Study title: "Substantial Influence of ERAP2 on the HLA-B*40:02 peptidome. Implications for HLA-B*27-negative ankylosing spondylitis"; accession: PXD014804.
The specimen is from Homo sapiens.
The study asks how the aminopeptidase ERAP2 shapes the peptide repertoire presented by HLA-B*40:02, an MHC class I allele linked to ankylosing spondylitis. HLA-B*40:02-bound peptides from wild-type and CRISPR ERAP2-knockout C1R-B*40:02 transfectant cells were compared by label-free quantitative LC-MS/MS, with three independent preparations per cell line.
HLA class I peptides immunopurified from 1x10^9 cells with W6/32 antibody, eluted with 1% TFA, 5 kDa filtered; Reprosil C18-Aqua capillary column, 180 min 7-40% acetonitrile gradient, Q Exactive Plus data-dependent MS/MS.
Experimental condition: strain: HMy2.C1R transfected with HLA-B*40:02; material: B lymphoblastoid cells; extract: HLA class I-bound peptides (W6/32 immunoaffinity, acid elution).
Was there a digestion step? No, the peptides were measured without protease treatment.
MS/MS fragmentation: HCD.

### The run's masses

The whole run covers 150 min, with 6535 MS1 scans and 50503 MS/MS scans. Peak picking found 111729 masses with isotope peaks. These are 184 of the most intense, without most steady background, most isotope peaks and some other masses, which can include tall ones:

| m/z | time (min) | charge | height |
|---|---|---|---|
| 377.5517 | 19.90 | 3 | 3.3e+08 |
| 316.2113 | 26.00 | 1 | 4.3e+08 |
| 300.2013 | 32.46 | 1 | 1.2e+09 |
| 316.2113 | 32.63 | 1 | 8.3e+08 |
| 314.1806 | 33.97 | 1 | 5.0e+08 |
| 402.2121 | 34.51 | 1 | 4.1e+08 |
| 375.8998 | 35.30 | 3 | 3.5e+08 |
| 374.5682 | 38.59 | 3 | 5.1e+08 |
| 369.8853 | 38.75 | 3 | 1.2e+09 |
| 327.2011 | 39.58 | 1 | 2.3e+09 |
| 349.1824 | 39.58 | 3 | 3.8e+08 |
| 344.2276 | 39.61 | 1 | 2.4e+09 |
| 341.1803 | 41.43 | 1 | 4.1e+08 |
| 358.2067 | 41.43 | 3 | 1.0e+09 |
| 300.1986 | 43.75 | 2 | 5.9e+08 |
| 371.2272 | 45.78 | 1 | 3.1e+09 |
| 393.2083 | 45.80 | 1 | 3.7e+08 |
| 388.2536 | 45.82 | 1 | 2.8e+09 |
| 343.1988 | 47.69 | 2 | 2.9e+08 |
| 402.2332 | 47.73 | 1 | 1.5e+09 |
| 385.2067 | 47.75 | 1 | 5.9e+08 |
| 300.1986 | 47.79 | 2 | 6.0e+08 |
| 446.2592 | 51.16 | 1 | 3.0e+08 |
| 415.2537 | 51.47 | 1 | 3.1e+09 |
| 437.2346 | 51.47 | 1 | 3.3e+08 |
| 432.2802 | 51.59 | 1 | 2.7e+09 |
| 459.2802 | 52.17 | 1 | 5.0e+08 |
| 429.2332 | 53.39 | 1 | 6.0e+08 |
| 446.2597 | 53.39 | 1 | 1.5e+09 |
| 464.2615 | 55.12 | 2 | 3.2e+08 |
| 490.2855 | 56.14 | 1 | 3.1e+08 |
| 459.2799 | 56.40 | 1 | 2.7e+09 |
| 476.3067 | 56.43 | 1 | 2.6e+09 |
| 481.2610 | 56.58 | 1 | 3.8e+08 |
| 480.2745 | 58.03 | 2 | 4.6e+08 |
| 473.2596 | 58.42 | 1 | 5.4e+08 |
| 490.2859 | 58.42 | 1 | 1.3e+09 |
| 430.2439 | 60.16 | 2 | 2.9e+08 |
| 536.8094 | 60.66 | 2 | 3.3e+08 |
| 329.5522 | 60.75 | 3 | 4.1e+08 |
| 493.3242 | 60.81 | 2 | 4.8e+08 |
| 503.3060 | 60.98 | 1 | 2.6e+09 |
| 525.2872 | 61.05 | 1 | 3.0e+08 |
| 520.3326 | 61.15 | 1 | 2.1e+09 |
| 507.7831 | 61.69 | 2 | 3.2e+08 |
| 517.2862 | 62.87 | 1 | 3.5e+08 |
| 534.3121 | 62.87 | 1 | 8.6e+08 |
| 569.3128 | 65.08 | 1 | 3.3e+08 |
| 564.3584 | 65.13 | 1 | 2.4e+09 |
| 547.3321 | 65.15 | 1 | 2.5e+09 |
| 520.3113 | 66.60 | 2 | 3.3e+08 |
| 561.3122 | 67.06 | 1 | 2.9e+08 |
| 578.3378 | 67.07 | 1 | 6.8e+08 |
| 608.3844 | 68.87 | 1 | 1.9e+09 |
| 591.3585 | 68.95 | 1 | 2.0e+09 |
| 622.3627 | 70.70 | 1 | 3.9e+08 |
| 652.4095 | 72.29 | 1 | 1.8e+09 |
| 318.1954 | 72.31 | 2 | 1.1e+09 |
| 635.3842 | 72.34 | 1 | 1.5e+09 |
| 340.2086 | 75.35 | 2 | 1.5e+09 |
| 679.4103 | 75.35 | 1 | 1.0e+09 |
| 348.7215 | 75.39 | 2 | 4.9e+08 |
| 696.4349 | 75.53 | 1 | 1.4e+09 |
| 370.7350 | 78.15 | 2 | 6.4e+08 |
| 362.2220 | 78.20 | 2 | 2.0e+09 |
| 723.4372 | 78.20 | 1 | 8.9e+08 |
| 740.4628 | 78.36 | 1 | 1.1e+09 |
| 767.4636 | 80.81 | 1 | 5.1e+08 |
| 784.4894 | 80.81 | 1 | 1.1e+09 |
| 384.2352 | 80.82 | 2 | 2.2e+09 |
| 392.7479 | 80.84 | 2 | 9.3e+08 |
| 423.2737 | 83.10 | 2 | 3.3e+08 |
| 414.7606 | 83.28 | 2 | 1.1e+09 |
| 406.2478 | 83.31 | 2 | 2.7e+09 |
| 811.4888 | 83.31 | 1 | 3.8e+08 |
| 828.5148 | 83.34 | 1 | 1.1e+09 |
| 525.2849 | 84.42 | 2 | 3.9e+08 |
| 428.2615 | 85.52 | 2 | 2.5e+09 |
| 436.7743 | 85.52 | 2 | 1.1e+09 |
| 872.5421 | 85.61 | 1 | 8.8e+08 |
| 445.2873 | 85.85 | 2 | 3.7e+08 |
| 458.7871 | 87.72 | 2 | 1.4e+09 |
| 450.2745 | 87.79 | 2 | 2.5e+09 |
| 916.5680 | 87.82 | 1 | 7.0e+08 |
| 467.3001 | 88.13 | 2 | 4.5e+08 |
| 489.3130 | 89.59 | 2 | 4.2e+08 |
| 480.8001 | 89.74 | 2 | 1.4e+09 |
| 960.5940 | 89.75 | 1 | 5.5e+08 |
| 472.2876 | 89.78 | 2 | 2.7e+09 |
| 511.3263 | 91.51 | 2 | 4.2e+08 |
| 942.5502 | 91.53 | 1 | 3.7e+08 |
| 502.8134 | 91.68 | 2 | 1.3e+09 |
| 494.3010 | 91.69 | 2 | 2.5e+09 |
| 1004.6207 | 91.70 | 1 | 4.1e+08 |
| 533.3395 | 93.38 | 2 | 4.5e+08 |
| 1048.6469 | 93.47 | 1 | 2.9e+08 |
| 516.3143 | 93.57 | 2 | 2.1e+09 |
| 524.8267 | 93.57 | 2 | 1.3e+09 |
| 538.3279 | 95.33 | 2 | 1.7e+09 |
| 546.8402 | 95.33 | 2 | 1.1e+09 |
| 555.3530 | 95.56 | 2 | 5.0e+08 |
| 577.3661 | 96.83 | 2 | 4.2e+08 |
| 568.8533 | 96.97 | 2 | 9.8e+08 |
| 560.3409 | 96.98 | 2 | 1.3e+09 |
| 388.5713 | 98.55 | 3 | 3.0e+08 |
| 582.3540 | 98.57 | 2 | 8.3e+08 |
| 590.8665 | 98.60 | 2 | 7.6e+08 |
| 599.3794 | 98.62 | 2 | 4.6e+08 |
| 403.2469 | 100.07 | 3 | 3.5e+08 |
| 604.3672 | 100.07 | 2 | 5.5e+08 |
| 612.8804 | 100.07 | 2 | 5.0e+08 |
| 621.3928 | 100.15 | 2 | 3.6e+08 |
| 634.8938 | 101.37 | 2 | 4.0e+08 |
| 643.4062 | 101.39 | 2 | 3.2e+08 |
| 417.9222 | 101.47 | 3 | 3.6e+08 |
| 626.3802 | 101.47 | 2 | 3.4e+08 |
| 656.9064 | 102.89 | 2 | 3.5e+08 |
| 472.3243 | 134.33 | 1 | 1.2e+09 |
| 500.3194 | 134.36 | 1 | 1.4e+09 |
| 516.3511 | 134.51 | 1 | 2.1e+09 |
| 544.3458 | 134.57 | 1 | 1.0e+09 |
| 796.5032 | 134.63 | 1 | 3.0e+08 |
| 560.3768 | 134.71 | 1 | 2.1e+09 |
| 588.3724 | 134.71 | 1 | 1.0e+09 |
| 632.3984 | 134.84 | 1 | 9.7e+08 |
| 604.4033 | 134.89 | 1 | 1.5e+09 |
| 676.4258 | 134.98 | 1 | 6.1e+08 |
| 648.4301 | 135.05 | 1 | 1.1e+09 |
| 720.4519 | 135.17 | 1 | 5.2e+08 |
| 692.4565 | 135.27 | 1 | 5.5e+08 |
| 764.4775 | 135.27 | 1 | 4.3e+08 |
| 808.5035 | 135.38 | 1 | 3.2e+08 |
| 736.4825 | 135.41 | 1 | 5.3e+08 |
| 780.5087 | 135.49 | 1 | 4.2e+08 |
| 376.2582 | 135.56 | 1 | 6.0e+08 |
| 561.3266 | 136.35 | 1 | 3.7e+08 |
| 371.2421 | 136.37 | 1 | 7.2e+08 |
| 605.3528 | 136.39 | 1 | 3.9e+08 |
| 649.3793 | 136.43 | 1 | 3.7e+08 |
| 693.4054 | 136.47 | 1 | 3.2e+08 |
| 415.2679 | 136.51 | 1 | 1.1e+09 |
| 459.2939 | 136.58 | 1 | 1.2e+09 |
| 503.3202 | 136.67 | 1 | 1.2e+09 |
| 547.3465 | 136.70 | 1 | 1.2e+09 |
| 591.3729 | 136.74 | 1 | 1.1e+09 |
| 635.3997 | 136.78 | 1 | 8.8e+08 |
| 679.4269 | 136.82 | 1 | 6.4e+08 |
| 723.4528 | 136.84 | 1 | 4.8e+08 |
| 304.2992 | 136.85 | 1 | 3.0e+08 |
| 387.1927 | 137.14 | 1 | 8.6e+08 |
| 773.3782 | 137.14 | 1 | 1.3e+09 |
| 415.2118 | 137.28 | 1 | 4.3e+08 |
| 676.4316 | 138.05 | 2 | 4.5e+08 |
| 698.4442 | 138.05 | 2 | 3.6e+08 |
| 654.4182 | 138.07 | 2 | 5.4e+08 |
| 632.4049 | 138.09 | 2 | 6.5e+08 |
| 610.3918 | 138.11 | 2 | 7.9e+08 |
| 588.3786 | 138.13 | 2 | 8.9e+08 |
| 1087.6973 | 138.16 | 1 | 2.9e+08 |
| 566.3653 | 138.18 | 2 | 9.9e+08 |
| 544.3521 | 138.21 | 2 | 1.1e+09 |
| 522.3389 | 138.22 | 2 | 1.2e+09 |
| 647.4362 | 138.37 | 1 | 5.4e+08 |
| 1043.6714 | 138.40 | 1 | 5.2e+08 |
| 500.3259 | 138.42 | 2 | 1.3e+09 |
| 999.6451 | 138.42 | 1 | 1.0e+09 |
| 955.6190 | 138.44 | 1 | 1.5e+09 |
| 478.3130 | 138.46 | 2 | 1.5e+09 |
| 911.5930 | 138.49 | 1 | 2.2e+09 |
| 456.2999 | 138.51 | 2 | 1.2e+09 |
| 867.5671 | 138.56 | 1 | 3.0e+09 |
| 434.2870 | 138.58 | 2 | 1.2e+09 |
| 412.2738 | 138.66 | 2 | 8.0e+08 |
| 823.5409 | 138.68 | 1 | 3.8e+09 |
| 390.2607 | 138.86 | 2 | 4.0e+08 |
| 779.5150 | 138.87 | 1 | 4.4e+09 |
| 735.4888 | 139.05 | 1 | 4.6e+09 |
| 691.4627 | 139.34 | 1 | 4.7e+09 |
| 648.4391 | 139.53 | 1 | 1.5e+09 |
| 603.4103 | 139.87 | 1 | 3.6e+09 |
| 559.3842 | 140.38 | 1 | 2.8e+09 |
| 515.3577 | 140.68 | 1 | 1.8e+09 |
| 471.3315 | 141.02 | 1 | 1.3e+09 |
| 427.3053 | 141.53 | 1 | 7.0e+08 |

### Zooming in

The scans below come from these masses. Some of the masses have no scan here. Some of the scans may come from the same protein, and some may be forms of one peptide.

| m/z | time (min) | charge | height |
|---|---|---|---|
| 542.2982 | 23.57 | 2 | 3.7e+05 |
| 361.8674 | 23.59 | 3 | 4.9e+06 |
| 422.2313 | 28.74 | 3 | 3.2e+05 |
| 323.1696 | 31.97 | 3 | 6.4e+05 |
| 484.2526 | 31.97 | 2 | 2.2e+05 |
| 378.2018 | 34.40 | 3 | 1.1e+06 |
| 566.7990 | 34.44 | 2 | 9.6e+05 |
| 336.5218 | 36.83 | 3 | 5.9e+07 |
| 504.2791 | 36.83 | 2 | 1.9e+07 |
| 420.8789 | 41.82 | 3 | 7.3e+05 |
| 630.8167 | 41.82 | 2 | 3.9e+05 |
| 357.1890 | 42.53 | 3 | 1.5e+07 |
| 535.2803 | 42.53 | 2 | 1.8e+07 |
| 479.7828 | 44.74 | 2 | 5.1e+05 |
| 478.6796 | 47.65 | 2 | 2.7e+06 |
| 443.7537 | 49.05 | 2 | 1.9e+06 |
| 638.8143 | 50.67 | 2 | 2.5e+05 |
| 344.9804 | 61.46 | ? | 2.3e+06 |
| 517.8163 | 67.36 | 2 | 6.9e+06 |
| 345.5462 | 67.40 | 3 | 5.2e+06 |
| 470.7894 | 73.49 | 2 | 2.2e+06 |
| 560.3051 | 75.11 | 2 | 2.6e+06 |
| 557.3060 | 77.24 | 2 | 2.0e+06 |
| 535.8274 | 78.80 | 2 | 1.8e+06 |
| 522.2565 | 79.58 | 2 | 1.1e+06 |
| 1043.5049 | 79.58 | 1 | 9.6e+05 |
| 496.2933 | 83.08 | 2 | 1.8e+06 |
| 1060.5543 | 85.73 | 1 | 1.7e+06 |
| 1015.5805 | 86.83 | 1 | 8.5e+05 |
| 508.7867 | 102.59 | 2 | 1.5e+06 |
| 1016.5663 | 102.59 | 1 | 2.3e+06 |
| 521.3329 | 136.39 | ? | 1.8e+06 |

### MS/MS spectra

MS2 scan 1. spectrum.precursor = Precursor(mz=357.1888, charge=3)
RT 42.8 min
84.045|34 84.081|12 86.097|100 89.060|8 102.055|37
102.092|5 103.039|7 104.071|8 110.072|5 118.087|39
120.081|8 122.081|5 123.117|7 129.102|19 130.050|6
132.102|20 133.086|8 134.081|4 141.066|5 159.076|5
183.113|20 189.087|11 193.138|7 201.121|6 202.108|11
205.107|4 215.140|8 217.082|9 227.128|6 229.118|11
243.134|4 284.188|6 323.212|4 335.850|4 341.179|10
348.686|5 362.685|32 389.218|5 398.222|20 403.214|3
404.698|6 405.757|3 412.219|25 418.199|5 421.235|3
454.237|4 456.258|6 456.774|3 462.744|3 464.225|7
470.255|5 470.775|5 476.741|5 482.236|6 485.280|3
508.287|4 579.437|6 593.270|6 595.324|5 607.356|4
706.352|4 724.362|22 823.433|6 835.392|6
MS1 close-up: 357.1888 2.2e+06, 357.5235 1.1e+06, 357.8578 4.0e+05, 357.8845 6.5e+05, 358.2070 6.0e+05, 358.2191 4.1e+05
Possible identities:
- SEKHIEVEV: 0.99
From: Nucleolar protein 11 (NOL11, Q9H8H0)
Fragment annotation: 84.045 immonium E-H2O | 84.081 immonium K-NH3 | 86.097 immonium L/I | 102.055 immonium E | 110.072 immonium H | 118.087 y1 | 189.087 a2 | 215.140 internal-IE-CO | 217.082 b2 | 229.118 y2-H2O | 243.134 internal-IE | 362.685 b6^2 | 403.214 b7-H2O^2 | 412.219 b7^2 | 464.225 b4-H2O | 476.741 b8^2 | 482.236 b4 | 508.287 internal-EKHI | 595.324 b5 | 706.352 b6-H2O | 724.362 b6 | 823.433 b7

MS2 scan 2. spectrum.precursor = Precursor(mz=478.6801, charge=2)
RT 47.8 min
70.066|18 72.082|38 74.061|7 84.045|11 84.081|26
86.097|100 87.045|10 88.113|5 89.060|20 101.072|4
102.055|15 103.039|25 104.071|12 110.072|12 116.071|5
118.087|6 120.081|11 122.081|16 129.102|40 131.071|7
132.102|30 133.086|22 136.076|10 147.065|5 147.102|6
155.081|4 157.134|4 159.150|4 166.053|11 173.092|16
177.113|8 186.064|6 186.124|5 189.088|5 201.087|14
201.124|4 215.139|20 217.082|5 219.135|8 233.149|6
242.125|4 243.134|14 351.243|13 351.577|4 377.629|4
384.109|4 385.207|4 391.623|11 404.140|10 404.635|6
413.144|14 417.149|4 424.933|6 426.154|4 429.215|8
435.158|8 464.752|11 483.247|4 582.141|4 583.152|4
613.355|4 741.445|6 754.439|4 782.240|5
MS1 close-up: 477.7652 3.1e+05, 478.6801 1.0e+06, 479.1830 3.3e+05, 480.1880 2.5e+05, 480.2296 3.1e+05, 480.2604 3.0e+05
Possible identities: no confident match

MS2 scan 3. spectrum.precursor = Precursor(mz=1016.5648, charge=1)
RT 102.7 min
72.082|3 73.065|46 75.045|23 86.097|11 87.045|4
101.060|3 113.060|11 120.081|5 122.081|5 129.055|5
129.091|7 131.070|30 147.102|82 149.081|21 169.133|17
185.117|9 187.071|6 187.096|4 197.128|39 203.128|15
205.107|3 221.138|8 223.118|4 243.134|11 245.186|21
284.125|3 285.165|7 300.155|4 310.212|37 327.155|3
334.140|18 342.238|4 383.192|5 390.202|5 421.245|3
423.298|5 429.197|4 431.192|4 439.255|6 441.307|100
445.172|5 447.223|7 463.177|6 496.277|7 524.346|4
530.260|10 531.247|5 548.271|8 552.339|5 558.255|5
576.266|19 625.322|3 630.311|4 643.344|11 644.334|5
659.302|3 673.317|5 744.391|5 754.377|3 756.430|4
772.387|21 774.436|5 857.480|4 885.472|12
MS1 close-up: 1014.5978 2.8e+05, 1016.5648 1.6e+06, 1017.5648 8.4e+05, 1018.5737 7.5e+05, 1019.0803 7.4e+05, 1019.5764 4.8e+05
Possible identities:
- LEFGEPVLL: 0.99
From: Midasin (MDN1, Q9NU22)
Fragment annotation: 72.082 immonium V | 86.097 immonium L/I | 120.081 immonium F | 243.134 b2 | 245.186 y2 | 284.125 internal-GEP | 310.212 internal-PVL | 334.140 internal-EFG | 383.192 internal-GEPV | 390.202 b3 | 423.298 y4-H2O | 431.192 internal-FGEP | 439.255 internal-EPVL | 441.307 y4 | 447.223 b4 | 548.271 a5 | 552.339 y5-H2O | 558.255 b5-H2O | 576.266 b5 | 673.317 b6 | 744.391 a7 | 754.377 b7-H2O | 756.430 y7-H2O | 772.387 b7 | 774.436 y7 | 857.480 a8 | 885.472 b8

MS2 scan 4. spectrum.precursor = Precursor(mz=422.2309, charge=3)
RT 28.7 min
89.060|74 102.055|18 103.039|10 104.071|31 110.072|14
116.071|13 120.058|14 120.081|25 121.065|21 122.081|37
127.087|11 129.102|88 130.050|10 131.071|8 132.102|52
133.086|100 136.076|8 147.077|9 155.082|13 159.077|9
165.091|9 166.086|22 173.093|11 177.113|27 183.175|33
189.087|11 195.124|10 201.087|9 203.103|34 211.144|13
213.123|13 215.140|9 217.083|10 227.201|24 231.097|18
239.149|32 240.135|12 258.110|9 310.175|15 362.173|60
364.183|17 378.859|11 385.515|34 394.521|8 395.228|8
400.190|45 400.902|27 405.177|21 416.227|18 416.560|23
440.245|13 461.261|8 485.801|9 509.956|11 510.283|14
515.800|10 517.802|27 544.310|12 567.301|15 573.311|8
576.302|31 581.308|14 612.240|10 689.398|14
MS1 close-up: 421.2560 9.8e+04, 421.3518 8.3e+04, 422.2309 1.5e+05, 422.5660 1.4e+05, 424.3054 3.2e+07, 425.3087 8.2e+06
Possible identities:
- TEKKLEM[+15.9949]EKL: 0.80
From: Uveal autoantigen with coiled-coil domains and ankyrin repeats (UACA, Q9BZF9), if the peptide is right
Fragment annotation: 102.055 immonium E | 132.102 y1 | 195.124 y3^2 | 203.103 a2 | 231.097 b2 | 400.902 precursor-CH4SO^3 | 416.227 precursor-H2O^3 | 416.560 precursor-NH3^3 | 485.801 y8-CH4SO^2 | 517.802 y8^2 | 567.301 b9^2 | 573.311 y9-H2O^2

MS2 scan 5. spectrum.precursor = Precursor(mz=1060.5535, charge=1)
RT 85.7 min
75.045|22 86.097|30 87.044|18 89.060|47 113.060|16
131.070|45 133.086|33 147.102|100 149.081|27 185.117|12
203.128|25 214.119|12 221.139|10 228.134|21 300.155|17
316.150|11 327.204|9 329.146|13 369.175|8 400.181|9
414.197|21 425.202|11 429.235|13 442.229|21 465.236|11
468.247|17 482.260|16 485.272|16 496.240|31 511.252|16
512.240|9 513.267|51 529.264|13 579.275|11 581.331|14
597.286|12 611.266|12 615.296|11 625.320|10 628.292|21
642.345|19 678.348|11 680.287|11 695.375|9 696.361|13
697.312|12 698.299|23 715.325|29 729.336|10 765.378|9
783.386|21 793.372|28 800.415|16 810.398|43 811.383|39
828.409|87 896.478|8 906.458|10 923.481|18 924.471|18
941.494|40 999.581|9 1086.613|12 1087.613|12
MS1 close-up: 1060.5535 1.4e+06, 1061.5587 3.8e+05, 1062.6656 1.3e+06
Possible identities:
- GELNVDSLIT: 0.99
From: Serine/threonine-protein phosphatase PP1-beta catalytic subunit (PPP1CB, P62140)
Fragment annotation: 86.097 immonium L/I | 300.155 b3 | 316.150 internal-DSL | 327.204 internal-LNV | 329.146 internal-NVD | 414.197 b4 | 429.235 internal-DSLI | 442.229 internal-LNVD | 485.272 a5 | 496.240 b5-NH3 | 513.267 b5 | 611.266 b6-NH3 | 628.292 b6 | 697.312 b7-H2O | 698.299 b7-NH3 | 715.325 b7 | 800.415 a8 | 810.398 b8-H2O | 811.383 b8-NH3 | 828.409 b8 | 923.481 b9-H2O | 924.471 b9-NH3 | 941.494 b9

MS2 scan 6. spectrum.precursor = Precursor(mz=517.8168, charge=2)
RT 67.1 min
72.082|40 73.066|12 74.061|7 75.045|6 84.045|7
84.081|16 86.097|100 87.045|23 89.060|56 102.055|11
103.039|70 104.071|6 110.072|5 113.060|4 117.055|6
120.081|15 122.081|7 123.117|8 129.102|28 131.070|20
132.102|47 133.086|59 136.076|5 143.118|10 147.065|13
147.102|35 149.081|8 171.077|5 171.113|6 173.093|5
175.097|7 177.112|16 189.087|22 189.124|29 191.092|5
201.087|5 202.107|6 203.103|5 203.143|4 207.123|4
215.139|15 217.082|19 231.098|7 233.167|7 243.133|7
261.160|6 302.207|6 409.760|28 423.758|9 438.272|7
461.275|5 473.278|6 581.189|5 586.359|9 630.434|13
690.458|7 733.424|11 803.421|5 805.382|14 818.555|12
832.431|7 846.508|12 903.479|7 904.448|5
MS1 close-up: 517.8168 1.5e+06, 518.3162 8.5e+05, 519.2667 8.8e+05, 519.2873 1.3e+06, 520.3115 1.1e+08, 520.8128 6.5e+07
Possible identities:
- SEKKIFIGL: 0.99
From: Prostate tumor-overexpressed gene 1 protein (PTOV1, Q86YD1)
Fragment annotation: 84.045 immonium E-H2O | 84.081 immonium K-NH3 | 86.097 immonium L/I | 102.055 immonium E | 120.081 immonium F | 132.102 y1 | 171.113 y2-H2O | 189.087 a2 | 189.124 y2 | 217.082 b2 | 302.207 y3 | 423.758 b7^2 | 473.278 b4 | 586.359 b5 | 690.458 y6 | 733.424 b6 | 818.555 y7 | 846.508 b7

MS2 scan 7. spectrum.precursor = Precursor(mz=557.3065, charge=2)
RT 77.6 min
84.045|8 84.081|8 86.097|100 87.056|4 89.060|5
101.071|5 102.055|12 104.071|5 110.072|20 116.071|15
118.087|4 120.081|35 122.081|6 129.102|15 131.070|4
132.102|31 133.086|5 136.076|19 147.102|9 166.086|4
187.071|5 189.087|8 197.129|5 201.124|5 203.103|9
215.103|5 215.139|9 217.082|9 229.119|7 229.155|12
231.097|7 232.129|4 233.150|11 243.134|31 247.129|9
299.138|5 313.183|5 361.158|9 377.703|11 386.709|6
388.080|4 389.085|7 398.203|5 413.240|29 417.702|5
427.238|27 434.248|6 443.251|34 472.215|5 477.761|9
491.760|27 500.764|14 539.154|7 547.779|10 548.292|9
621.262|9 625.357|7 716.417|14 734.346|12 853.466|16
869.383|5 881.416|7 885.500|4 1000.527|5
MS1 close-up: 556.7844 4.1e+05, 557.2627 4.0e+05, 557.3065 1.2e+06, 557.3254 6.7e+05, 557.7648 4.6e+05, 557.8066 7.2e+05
Possible identities:
- IDARIFHEL: 0.95
From: C-1-tetrahydrofolate synthase, cytoplasmic (MTHFD1, P11586)
Fragment annotation: 84.045 immonium E-H2O | 86.097 immonium L/I | 102.055 immonium E | 110.072 immonium H | 120.081 immonium F | 132.102 y1 | 187.071 internal-DA | 201.124 a2 | 229.119 b2 | 243.134 y2-H2O | 398.203 y3 | 427.238 b7^2 | 434.248 y7-H2O^2 | 443.251 y7^2 | 491.760 b8^2 | 500.764 y8^2 | 716.417 b6 | 853.466 b7 | 885.500 y7 | 1000.527 y8

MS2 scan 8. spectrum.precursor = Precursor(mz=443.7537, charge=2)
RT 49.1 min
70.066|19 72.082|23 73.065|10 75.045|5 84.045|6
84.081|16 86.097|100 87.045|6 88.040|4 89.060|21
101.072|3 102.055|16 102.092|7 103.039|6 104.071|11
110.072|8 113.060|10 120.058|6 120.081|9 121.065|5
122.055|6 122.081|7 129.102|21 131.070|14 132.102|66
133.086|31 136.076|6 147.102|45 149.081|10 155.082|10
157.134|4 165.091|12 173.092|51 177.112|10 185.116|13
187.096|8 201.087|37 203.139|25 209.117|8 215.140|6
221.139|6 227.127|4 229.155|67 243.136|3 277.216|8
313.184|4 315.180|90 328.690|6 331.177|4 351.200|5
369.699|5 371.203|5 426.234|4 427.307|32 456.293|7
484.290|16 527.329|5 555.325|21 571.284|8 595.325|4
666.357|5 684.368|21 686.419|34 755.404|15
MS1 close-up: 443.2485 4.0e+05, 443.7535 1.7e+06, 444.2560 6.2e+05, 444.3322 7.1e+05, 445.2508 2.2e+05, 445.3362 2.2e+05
Possible identities:
- AEGGKGALAL: 0.90
From: C-1-tetrahydrofolate synthase, cytoplasmic (MTHFD1, P11586)
Fragment annotation: 84.045 immonium E-H2O | 84.081 immonium K-NH3 | 86.097 immonium L/I | 102.055 immonium E | 132.102 y1 | 173.092 a2 | 201.087 b2 | 203.139 y2 | 313.184 internal-GALA | 571.284 b7 | 666.357 b8-H2O | 684.368 b8 | 686.419 y8 | 755.404 b9

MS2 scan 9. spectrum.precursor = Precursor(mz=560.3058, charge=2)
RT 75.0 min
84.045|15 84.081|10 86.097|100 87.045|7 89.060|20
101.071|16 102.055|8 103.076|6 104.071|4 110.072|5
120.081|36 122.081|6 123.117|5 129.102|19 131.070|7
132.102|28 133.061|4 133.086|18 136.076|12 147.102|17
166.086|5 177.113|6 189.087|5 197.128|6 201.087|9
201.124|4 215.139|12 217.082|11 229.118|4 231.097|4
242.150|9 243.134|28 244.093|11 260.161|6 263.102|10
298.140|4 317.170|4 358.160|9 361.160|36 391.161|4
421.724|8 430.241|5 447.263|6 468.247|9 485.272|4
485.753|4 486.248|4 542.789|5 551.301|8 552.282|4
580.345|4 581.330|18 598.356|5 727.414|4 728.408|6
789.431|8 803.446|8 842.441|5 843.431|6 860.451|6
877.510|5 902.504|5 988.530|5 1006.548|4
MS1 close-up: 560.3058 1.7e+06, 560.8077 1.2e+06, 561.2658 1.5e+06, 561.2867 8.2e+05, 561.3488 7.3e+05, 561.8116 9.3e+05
Possible identities:
- QEKVIFDQL: 0.98
From: CDK5 regulatory subunit-associated protein 2 (CDK5RAP2, Q96SN8)
Fragment annotation: 84.045 immonium E-H2O | 84.081 immonium K-NH3 | 86.097 immonium L/I | 101.071 a1 | 102.055 immonium E | 120.081 immonium F | 132.102 y1 | 242.150 y2-H2O | 243.134 y2-NH3 | 244.093 internal-DQ | 260.161 y2 | 263.102 internal-FD | 358.160 y3-NH3 | 391.161 internal-FDQ | 421.724 b7-H2O^2 | 468.247 b4-NH3 | 485.272 b4 | 485.753 b8-H2O^2 | 486.248 b8-NH3^2 | 551.301 precursor-H2O^2 | 580.345 b5-H2O | 581.330 b5-NH3 | 598.356 b5 | 727.414 b6-H2O | 842.441 b7-H2O | 843.431 b7-NH3 | 860.451 b7

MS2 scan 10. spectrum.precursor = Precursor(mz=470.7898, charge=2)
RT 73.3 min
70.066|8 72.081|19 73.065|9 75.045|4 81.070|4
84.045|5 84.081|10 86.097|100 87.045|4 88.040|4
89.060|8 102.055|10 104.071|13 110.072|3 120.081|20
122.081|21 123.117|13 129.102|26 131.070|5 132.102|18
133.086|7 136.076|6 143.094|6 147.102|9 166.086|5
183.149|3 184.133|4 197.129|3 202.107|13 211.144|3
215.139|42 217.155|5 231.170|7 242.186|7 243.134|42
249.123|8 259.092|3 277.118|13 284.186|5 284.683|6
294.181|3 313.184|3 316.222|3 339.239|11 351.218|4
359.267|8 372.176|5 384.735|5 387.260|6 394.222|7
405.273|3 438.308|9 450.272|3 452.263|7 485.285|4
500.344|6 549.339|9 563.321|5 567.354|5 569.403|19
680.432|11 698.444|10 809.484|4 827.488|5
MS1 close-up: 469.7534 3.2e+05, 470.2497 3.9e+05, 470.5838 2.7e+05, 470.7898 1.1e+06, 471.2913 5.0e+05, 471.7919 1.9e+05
Possible identities:
- IEEKLPVI: 0.85
- IEELKVIP: 0.10
Another sequence also explains some of the peaks.
From: N-acetyltransferase ESCO1 (ESCO1, Q5FWF5)
Fragment annotation (best match): 70.066 immonium P | 72.081 immonium V | 84.045 immonium E-H2O | 84.081 immonium K-NH3 | 86.097 immonium L/I | 102.055 immonium E | 132.102 y1 | 183.149 internal-LP-CO | 197.129 internal-PV | 211.144 internal-LP | 215.139 a2 | 231.170 y2 | 242.186 internal-KL | 243.134 b2 | 259.092 internal-EE | 339.239 internal-KLP | 372.176 b3 | 438.308 internal-KLPV | 569.403 y5 | 680.432 y6-H2O | 698.444 y6 | 809.484 b7 | 827.488 y7

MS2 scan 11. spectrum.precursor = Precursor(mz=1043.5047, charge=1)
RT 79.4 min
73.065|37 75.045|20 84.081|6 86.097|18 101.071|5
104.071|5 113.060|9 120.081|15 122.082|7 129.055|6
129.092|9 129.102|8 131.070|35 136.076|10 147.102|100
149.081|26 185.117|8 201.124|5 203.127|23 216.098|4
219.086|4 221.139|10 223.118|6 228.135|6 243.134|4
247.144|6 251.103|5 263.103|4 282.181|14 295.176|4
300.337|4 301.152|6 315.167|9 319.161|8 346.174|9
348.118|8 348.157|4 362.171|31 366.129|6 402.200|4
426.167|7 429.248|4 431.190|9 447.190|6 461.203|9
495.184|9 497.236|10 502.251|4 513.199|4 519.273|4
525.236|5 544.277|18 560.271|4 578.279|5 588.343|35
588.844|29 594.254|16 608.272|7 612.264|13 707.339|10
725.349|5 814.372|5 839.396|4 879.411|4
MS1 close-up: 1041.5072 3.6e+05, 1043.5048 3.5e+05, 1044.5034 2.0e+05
Possible identities:
- VFDYSINSV: 0.98
From: Nucleolar protein 11 (NOL11, Q9H8H0)
Fragment annotation: 86.097 immonium L/I | 120.081 immonium F | 136.076 immonium Y | 247.144 b2 | 301.152 y3-H2O | 315.167 internal-SIN | 319.161 y3 | 348.118 internal-DYS-H2O | 362.171 b3 | 366.129 internal-DYS | 402.200 internal-SINS | 426.167 internal-FDY | 497.236 a4 | 502.251 y5-NH3 | 513.199 internal-FDYS | 519.273 y5 | 525.236 b4 | 594.254 b5-H2O | 612.264 b5 | 707.339 b6-H2O | 725.349 b6 | 839.396 b7

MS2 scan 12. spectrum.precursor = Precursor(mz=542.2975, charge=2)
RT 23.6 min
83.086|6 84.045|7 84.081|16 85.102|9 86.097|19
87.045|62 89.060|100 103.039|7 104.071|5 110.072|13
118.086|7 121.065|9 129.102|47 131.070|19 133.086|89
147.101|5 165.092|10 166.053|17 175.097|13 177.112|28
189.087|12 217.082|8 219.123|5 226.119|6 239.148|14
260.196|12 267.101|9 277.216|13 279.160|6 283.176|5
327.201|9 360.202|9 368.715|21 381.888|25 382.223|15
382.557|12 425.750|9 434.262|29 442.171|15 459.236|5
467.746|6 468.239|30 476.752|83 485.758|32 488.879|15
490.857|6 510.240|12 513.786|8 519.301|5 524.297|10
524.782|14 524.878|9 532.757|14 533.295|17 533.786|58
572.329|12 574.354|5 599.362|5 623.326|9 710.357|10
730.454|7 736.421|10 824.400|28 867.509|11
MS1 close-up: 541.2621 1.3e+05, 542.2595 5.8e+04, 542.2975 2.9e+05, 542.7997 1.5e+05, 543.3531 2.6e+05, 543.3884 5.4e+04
Possible identities:
- SEHRLSNKL: 0.99
From: Prostate tumor-overexpressed gene 1 protein (PTOV1, Q86YD1)
Fragment annotation: 84.045 immonium E-H2O | 84.081 immonium K-NH3 | 86.097 immonium L/I | 110.072 immonium H | 189.087 a2 | 217.082 b2 | 260.196 y2 | 425.750 y7-NH3^2 | 434.262 y7^2 | 467.746 b8-H2O^2 | 468.239 b8-NH3^2 | 476.752 b8^2 | 510.240 b4 | 533.295 precursor-H2O^2 | 533.786 precursor-NH3^2 | 574.354 y5 | 623.326 b5 | 710.357 b6 | 730.454 y6 | 824.400 b7 | 867.509 y7

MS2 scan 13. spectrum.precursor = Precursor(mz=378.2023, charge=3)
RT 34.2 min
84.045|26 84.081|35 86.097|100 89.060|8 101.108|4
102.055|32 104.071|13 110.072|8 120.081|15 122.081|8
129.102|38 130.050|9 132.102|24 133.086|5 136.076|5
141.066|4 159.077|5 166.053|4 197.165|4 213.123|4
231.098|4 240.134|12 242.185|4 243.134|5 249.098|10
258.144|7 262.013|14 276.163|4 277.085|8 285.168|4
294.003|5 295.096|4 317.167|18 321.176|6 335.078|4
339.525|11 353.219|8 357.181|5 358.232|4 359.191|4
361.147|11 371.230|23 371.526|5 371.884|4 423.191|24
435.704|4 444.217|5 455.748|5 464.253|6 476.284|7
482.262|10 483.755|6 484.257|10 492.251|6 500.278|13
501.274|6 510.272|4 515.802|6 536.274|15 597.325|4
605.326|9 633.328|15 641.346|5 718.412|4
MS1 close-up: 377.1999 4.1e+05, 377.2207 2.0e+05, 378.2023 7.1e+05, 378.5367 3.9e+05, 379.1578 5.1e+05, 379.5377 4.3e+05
Possible identities:
- KELEPLKEM[+15.9949]: 0.99
From: MOB kinase activator 3A (MOB3A, Q96BX8) (or a close relative)
Fragment annotation: 84.045 immonium E-H2O | 84.081 immonium K-NH3 | 86.097 immonium L/I | 101.108 a1 | 102.055 immonium E | 166.053 y1 | 231.098 y2-CH4SO | 240.134 b2-H2O | 258.144 b2 | 277.085 y2-H2O | 285.168 y5-CH4SO^2 | 295.096 y2 | 317.167 y5^2 | 353.219 b3-H2O | 359.191 y3-CH4SO | 371.230 b3 | 423.191 y3 | 482.262 b4-H2O | 500.278 b4 | 536.274 y4 | 597.325 b5 | 633.328 y5

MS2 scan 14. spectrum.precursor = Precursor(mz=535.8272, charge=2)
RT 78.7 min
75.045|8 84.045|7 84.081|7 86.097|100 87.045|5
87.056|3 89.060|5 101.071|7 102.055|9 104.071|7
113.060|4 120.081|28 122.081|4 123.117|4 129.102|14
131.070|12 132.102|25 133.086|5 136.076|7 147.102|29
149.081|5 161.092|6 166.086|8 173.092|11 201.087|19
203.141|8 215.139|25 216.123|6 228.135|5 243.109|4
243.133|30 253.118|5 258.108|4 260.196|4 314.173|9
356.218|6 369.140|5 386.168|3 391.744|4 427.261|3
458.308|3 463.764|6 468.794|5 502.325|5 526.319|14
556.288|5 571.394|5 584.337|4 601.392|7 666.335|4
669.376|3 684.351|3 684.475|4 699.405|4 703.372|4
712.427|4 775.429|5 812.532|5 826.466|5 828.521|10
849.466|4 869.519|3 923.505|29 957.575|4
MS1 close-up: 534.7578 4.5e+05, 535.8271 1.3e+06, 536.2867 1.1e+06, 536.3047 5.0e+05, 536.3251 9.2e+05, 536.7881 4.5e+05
Possible identities:
- LEINVLEKI: 0.60
- IEQVVEIKL: 0.30
Another sequence also explains some of the peaks.
Fragment annotation (best match): 84.045 immonium E-H2O | 84.081 immonium K-NH3 | 86.097 immonium L/I | 87.056 immonium N | 102.055 immonium E | 132.102 y1 | 215.139 a2 | 243.133 b2 | 260.196 y2 | 356.218 b3 | 502.325 y4 | 601.392 y5 | 828.521 y7 | 957.575 y8

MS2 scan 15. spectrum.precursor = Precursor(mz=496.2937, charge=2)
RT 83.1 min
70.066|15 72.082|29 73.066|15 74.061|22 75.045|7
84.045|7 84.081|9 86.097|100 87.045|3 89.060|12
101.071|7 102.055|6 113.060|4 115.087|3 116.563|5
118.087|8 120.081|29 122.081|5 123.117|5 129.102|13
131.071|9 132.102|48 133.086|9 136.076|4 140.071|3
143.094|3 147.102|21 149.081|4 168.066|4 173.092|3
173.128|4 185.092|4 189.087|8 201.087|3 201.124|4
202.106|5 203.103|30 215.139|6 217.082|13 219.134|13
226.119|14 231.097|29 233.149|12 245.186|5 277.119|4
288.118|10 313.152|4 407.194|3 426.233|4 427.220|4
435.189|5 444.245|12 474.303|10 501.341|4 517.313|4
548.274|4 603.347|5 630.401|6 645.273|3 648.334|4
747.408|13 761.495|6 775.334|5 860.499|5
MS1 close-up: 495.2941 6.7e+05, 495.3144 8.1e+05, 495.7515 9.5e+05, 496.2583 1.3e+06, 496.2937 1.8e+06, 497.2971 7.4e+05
Possible identities:
- TEFLKQIL: 0.85
- TLEFKQLI: 0.10
Another sequence also explains some of the peaks.
From: Death-associated protein kinase 1 (DAPK1, P53355)
Fragment annotation (best match): 74.061 a1 | 84.045 immonium E-H2O | 84.081 immonium K-NH3 | 86.097 immonium L/I | 101.071 immonium Q | 102.055 immonium E | 120.081 immonium F | 132.102 y1 | 203.103 a2 | 231.097 b2 | 245.186 y2 | 277.119 internal-EF | 501.341 y4 | 517.313 internal-FLKQ | 747.408 b6 | 761.495 y6 | 860.499 b7

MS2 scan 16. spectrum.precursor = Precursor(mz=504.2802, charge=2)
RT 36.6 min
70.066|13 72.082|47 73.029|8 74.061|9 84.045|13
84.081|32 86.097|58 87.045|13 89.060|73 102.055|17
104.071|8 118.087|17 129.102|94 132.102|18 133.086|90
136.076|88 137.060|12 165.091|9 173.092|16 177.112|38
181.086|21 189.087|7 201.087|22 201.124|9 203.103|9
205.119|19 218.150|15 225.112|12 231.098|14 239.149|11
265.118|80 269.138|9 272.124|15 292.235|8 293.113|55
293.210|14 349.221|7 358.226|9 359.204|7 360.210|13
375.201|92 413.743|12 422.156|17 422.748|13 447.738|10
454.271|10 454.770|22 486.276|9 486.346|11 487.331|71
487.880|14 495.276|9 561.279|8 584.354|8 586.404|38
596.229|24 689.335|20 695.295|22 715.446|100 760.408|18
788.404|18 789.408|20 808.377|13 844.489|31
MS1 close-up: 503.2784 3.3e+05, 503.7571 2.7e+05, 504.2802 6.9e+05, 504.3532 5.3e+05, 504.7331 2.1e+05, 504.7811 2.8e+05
Possible identities:
- YEEVARKL: 0.99
From: Tropomyosin beta chain (TPM2, P07951) (or a close relative)
Fragment annotation: 72.082 immonium V | 84.045 immonium E-H2O | 84.081 immonium K-NH3 | 86.097 immonium L/I | 102.055 immonium E | 132.102 y1 | 136.076 immonium Y | 265.118 a2 | 293.113 b2 | 349.221 y6-H2O^2 | 358.226 y6^2 | 413.743 y7-H2O^2 | 422.156 b3 | 422.748 y7^2 | 487.331 y4 | 495.276 precursor-H2O^2 | 586.404 y5 | 715.446 y6 | 844.489 y7

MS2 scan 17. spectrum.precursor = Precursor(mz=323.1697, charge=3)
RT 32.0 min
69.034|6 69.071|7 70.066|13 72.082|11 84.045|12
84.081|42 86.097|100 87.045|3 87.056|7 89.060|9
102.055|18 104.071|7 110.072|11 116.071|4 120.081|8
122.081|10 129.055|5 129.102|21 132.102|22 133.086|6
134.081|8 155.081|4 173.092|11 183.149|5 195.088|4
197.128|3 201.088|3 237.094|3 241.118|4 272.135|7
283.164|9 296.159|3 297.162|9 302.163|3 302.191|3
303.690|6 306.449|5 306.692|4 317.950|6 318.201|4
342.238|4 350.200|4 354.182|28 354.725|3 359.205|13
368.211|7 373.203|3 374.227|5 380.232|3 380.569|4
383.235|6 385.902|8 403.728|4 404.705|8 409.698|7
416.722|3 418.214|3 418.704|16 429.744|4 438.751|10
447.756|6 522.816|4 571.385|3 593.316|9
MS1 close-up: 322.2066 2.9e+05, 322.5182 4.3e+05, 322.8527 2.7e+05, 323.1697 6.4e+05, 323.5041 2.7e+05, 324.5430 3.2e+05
Possible identities:
- ADRIHNEL: 0.85
From: Phosphatidylinositol 4-kinase alpha (PI4KA, P42356)
Fragment annotation: 84.045 immonium E-H2O | 86.097 immonium L/I | 87.056 immonium N | 102.055 immonium E | 110.072 immonium H | 132.102 y1 | 297.162 b5^2 | 354.182 b6^2 | 409.698 b7-H2O^2 | 418.704 b7^2 | 593.316 b5

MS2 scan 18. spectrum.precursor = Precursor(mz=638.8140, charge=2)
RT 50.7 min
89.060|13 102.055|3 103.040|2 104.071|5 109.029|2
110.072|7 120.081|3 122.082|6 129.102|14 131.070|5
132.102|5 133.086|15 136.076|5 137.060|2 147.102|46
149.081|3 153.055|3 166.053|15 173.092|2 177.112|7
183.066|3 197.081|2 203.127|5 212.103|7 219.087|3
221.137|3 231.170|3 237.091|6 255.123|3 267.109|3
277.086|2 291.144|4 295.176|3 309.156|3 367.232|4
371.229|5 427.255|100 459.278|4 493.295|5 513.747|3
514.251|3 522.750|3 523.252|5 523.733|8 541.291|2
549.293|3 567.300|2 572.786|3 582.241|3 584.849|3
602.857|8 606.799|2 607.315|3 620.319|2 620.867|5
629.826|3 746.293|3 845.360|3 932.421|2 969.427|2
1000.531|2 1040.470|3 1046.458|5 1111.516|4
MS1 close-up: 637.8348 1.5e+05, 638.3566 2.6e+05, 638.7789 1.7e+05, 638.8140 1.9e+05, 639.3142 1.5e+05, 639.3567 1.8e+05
Possible identities:
- M[+15.9949]ELERQENVL: 0.50
From: 6-phosphofructo-2-kinase/fructose-2,6-bisphosphatase 1 (PFKFB1, P16118) (or a close relative), if the peptide is right
Fragment annotation: 102.055 immonium E | 132.102 y1 | 231.170 y2 | 277.086 b2 | 523.733 b8^2 | 932.421 b7 | 1046.458 b8

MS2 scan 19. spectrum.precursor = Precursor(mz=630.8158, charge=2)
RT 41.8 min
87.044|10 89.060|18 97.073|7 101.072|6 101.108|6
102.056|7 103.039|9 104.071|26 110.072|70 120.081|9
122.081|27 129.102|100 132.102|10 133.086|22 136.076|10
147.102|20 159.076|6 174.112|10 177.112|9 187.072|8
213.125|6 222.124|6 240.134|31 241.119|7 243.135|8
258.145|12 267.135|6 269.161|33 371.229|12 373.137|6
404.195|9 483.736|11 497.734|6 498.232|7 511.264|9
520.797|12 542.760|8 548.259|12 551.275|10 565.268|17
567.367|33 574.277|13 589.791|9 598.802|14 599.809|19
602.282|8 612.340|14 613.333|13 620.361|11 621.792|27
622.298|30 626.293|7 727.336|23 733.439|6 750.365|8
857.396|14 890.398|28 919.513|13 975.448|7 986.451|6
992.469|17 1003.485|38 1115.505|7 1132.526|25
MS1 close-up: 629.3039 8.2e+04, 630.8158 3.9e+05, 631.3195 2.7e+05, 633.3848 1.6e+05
Possible identities:
- KELYTDNQHL: 0.99
From: CDK5 regulatory subunit-associated protein 2 (CDK5RAP2, Q96SN8)
Fragment annotation: 101.072 immonium Q | 101.108 a1 | 102.056 immonium E | 110.072 immonium H | 132.102 y1 | 136.076 immonium Y | 240.134 b2-H2O | 241.119 b2-NH3 | 243.135 internal-EL | 258.145 b2 | 269.161 y2 | 371.229 b3 | 511.264 y4 | 565.268 b9^2 | 622.298 precursor-NH3^2 | 626.293 y5 | 727.336 y6 | 750.365 b6 | 890.398 y7 | 975.448 b8-NH3 | 986.451 y8-NH3 | 992.469 b8 | 1003.485 y8 | 1115.505 y9-NH3 | 1132.526 y9

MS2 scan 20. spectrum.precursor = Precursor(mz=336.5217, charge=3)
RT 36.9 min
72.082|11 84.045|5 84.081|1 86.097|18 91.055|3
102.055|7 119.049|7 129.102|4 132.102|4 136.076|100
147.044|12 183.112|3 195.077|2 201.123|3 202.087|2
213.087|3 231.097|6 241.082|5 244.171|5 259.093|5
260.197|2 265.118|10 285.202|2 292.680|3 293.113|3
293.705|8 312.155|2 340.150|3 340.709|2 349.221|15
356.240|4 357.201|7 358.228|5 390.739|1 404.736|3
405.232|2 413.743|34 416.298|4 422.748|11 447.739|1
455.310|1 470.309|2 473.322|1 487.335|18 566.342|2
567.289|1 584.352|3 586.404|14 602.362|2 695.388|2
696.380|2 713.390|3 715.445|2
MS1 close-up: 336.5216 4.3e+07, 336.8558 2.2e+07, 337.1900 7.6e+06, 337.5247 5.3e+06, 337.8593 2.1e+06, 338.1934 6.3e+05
Same neutral mass as scan 16, in a different charge state and at about the same time. Recurring here: that scan's b2, y1, y4, y5, y6, y6^2 and y7^2.
Possible identities:
- YEEVARKL: 0.99
From: Tropomyosin beta chain (TPM2, P07951) (or a close relative)
Fragment annotation: 72.082 immonium V | 84.045 immonium E-H2O | 84.081 immonium K-NH3 | 86.097 immonium L/I | 102.055 immonium E | 132.102 y1 | 136.076 immonium Y | 231.097 internal-EE-CO | 241.082 internal-EE-H2O | 244.171 y4^2 | 259.093 internal-EE | 260.197 y2 | 265.118 a2 | 285.202 internal-RK | 293.113 b2 | 293.705 y5^2 | 349.221 y6-H2O^2 | 356.240 internal-ARK | 358.228 y6^2 | 413.743 y7-H2O^2 | 416.298 y3 | 422.748 y7^2 | 455.310 internal-VARK | 470.309 y4-NH3 | 487.335 y4 | 586.404 y5 | 715.445 y6

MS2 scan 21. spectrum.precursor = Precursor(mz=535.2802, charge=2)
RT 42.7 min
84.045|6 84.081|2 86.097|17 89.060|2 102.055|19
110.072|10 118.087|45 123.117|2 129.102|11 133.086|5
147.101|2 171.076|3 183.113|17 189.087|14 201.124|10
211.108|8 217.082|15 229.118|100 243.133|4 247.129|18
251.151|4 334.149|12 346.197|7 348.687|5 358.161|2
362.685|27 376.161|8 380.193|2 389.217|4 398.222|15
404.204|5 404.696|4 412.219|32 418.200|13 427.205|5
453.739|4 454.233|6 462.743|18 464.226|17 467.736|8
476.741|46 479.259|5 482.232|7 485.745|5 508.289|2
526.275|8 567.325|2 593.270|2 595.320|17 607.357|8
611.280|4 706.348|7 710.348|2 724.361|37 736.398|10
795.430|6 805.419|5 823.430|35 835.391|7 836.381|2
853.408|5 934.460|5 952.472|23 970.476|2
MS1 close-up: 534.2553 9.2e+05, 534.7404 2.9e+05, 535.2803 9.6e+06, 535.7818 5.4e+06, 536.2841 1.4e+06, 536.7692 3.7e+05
The same neutral mass as scan 1, at another charge and at about the same time. The peaks in common include scan 1's b4, b5, b6, b6^2, b7, b7^2, b8^2 and y1.
Possible identities:
- SEKHIEVEV: 0.99
From: Nucleolar protein 11 (NOL11, Q9H8H0)
Fragment annotation: 84.045 immonium E-H2O | 84.081 immonium K-NH3 | 86.097 immonium L/I | 102.055 immonium E | 110.072 immonium H | 118.087 y1 | 189.087 a2 | 217.082 b2 | 229.118 y2-H2O | 243.133 internal-IE | 247.129 y2 | 251.151 internal-HI | 346.197 y3 | 358.161 internal-EVE | 362.685 b6^2 | 380.193 internal-HIE | 412.219 b7^2 | 464.226 b4-H2O | 467.736 b8-H2O^2 | 476.741 b8^2 | 479.259 internal-HIEV | 482.232 b4 | 508.289 internal-EKHI | 526.275 precursor-H2O^2 | 567.325 a5 | 595.320 b5 | 706.348 b6-H2O | 724.361 b6 | 795.430 a7 | 805.419 b7-H2O | 823.430 b7 | 934.460 b8-H2O | 952.472 b8

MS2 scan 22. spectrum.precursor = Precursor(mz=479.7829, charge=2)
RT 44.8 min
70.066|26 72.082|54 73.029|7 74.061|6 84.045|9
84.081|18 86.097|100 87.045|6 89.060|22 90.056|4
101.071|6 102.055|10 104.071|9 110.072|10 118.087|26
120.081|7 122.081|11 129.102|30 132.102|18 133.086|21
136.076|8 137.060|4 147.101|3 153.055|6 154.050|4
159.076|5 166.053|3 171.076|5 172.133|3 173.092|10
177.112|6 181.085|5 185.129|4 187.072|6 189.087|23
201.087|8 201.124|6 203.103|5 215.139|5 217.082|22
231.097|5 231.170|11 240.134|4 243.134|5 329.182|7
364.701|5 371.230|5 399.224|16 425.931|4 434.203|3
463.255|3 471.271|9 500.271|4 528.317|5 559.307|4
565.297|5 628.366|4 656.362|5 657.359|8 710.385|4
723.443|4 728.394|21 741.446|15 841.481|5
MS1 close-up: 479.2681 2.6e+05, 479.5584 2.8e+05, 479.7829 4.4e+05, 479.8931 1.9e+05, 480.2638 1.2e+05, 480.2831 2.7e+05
Possible identities:
- ASKLQEALV: 0.85
Fragment annotation: 72.082 immonium V | 84.045 immonium E-H2O | 84.081 immonium K-NH3 | 86.097 immonium L/I | 101.071 immonium Q | 102.055 immonium E | 118.087 y1 | 159.076 b2 | 231.170 y2 | 329.182 b6^2 | 364.701 b7^2 | 471.271 precursor-NH3^2 | 528.317 b5 | 559.307 y5 | 657.359 b6 | 710.385 b7-H2O | 728.394 b7 | 841.481 b8
Looks chimeric with: SELKTPPSV [z=2] - 217.082 b2 | 399.224 y4 | 500.271 y5 | 628.366 y6 | 656.362 b6 | 741.446 y7

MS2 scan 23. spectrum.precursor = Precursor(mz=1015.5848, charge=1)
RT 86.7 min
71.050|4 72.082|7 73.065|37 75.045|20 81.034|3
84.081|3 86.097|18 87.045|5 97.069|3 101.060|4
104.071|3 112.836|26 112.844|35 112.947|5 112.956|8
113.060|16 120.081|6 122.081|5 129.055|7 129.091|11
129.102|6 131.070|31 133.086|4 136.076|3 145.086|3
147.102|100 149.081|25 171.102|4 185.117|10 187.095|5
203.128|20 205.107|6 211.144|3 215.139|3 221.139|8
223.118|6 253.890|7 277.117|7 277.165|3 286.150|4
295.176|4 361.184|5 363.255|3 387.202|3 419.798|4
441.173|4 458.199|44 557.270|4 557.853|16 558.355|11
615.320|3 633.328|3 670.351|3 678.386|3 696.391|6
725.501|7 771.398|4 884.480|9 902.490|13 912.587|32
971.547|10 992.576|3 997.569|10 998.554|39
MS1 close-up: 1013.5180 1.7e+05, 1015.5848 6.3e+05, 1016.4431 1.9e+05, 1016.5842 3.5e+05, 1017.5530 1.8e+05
Possible identities:
- REGDVITII: 0.45
- REGDVLTLL: 0.45
The sequence fits with Ile and with Leu.
From: Dynamin-binding protein (DNMBP, Q6XZF7) (or a close relative)
Fragment annotation (best match): 72.082 immonium V | 86.097 immonium L/I | 286.150 b2 | 441.173 b4-NH3 | 458.199 b4 | 557.270 b5 | 670.351 b6 | 771.398 b7 | 884.480 b8 | 997.569 precursor-H2O | 998.554 precursor-NH3

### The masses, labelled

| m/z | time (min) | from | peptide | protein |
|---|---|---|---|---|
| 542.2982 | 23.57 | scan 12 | SEHRLSNKL | PTOV1 |
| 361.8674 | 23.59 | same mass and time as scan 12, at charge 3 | SEHRLSNKL | PTOV1 |
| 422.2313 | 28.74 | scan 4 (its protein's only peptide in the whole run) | TEKKLEM[+15.9949]EKL (uncertain) | UACA, if the peptide is right (rests on one peptide) |
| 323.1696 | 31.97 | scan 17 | ADRIHNEL | PI4KA |
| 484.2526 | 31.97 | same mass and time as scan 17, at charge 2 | ADRIHNEL | PI4KA |
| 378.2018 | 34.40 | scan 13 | KELEPLKEM[+15.9949] | MOB3A (or a close relative) |
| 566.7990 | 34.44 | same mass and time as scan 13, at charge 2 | KELEPLKEM[+15.9949] | MOB3A (or a close relative) |
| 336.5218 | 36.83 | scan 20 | YEEVARKL | TPM2 (or a close relative) |
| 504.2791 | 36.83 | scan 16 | YEEVARKL | TPM2 (or a close relative) |
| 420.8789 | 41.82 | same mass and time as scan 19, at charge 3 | KELYTDNQHL | CDK5RAP2 |
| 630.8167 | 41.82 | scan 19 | KELYTDNQHL | CDK5RAP2 |
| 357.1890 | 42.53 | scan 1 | SEKHIEVEV | NOL11 |
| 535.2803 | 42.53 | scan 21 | SEKHIEVEV | NOL11 |
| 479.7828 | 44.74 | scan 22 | ASKLQEALV | - |
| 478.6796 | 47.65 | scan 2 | unlabelled | - |
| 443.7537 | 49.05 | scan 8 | AEGGKGALAL | MTHFD1 |
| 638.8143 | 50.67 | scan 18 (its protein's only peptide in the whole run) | M[+15.9949]ELERQENVL (uncertain) | PFKFB1 (or a close relative), if the peptide is right (rests on one peptide) |
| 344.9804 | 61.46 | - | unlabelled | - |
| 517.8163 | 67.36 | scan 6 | SEKKIFIGL | PTOV1 |
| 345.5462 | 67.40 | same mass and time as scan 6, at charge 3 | SEKKIFIGL | PTOV1 |
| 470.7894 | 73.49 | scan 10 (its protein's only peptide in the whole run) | IEEKLPVI | ESCO1 (rests on one peptide) |
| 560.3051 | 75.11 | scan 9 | QEKVIFDQL | CDK5RAP2 |
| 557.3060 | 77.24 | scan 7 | IDARIFHEL | MTHFD1 |
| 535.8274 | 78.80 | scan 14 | LEINVLEKI (uncertain) | - |
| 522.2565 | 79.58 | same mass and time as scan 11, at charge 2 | VFDYSINSV | NOL11 |
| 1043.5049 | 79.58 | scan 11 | VFDYSINSV | NOL11 |
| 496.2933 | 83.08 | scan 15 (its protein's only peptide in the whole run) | TEFLKQIL | DAPK1 (rests on one peptide) |
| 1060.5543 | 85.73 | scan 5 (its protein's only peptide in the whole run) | GELNVDSLIT | PPP1CB (rests on one peptide) |
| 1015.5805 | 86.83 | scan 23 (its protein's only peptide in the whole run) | REGDVITII (I or L uncertain) | DNMBP (or a close relative) (rests on one peptide) |
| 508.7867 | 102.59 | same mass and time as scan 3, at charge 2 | LEFGEPVLL | MDN1 |
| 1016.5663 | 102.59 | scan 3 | LEFGEPVLL | MDN1 |
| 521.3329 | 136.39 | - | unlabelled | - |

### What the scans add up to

- Scans 1, 11 and 21: 2 peptides of Nucleolar protein 11 (NOL11, Q9H8H0). These scans cover residues 409-417 and 526-534 of its 719 residues.
- Scans 6 and 12: 2 peptides of Prostate tumor-overexpressed gene 1 protein (PTOV1, Q86YD1). These scans cover residues 84-92 and 370-378 of its 416 residues.
- Scans 7 and 8: 2 peptides of C-1-tetrahydrofolate synthase, cytoplasmic (MTHFD1, P11586). These scans cover residues 460-468 and 789-798 of its 935 residues.
- Scans 9 and 19: 2 peptides of CDK5 regulatory subunit-associated protein 2 (CDK5RAP2, Q96SN8). These scans cover residues 665-674 and 1852-1860 of its 1893 residues.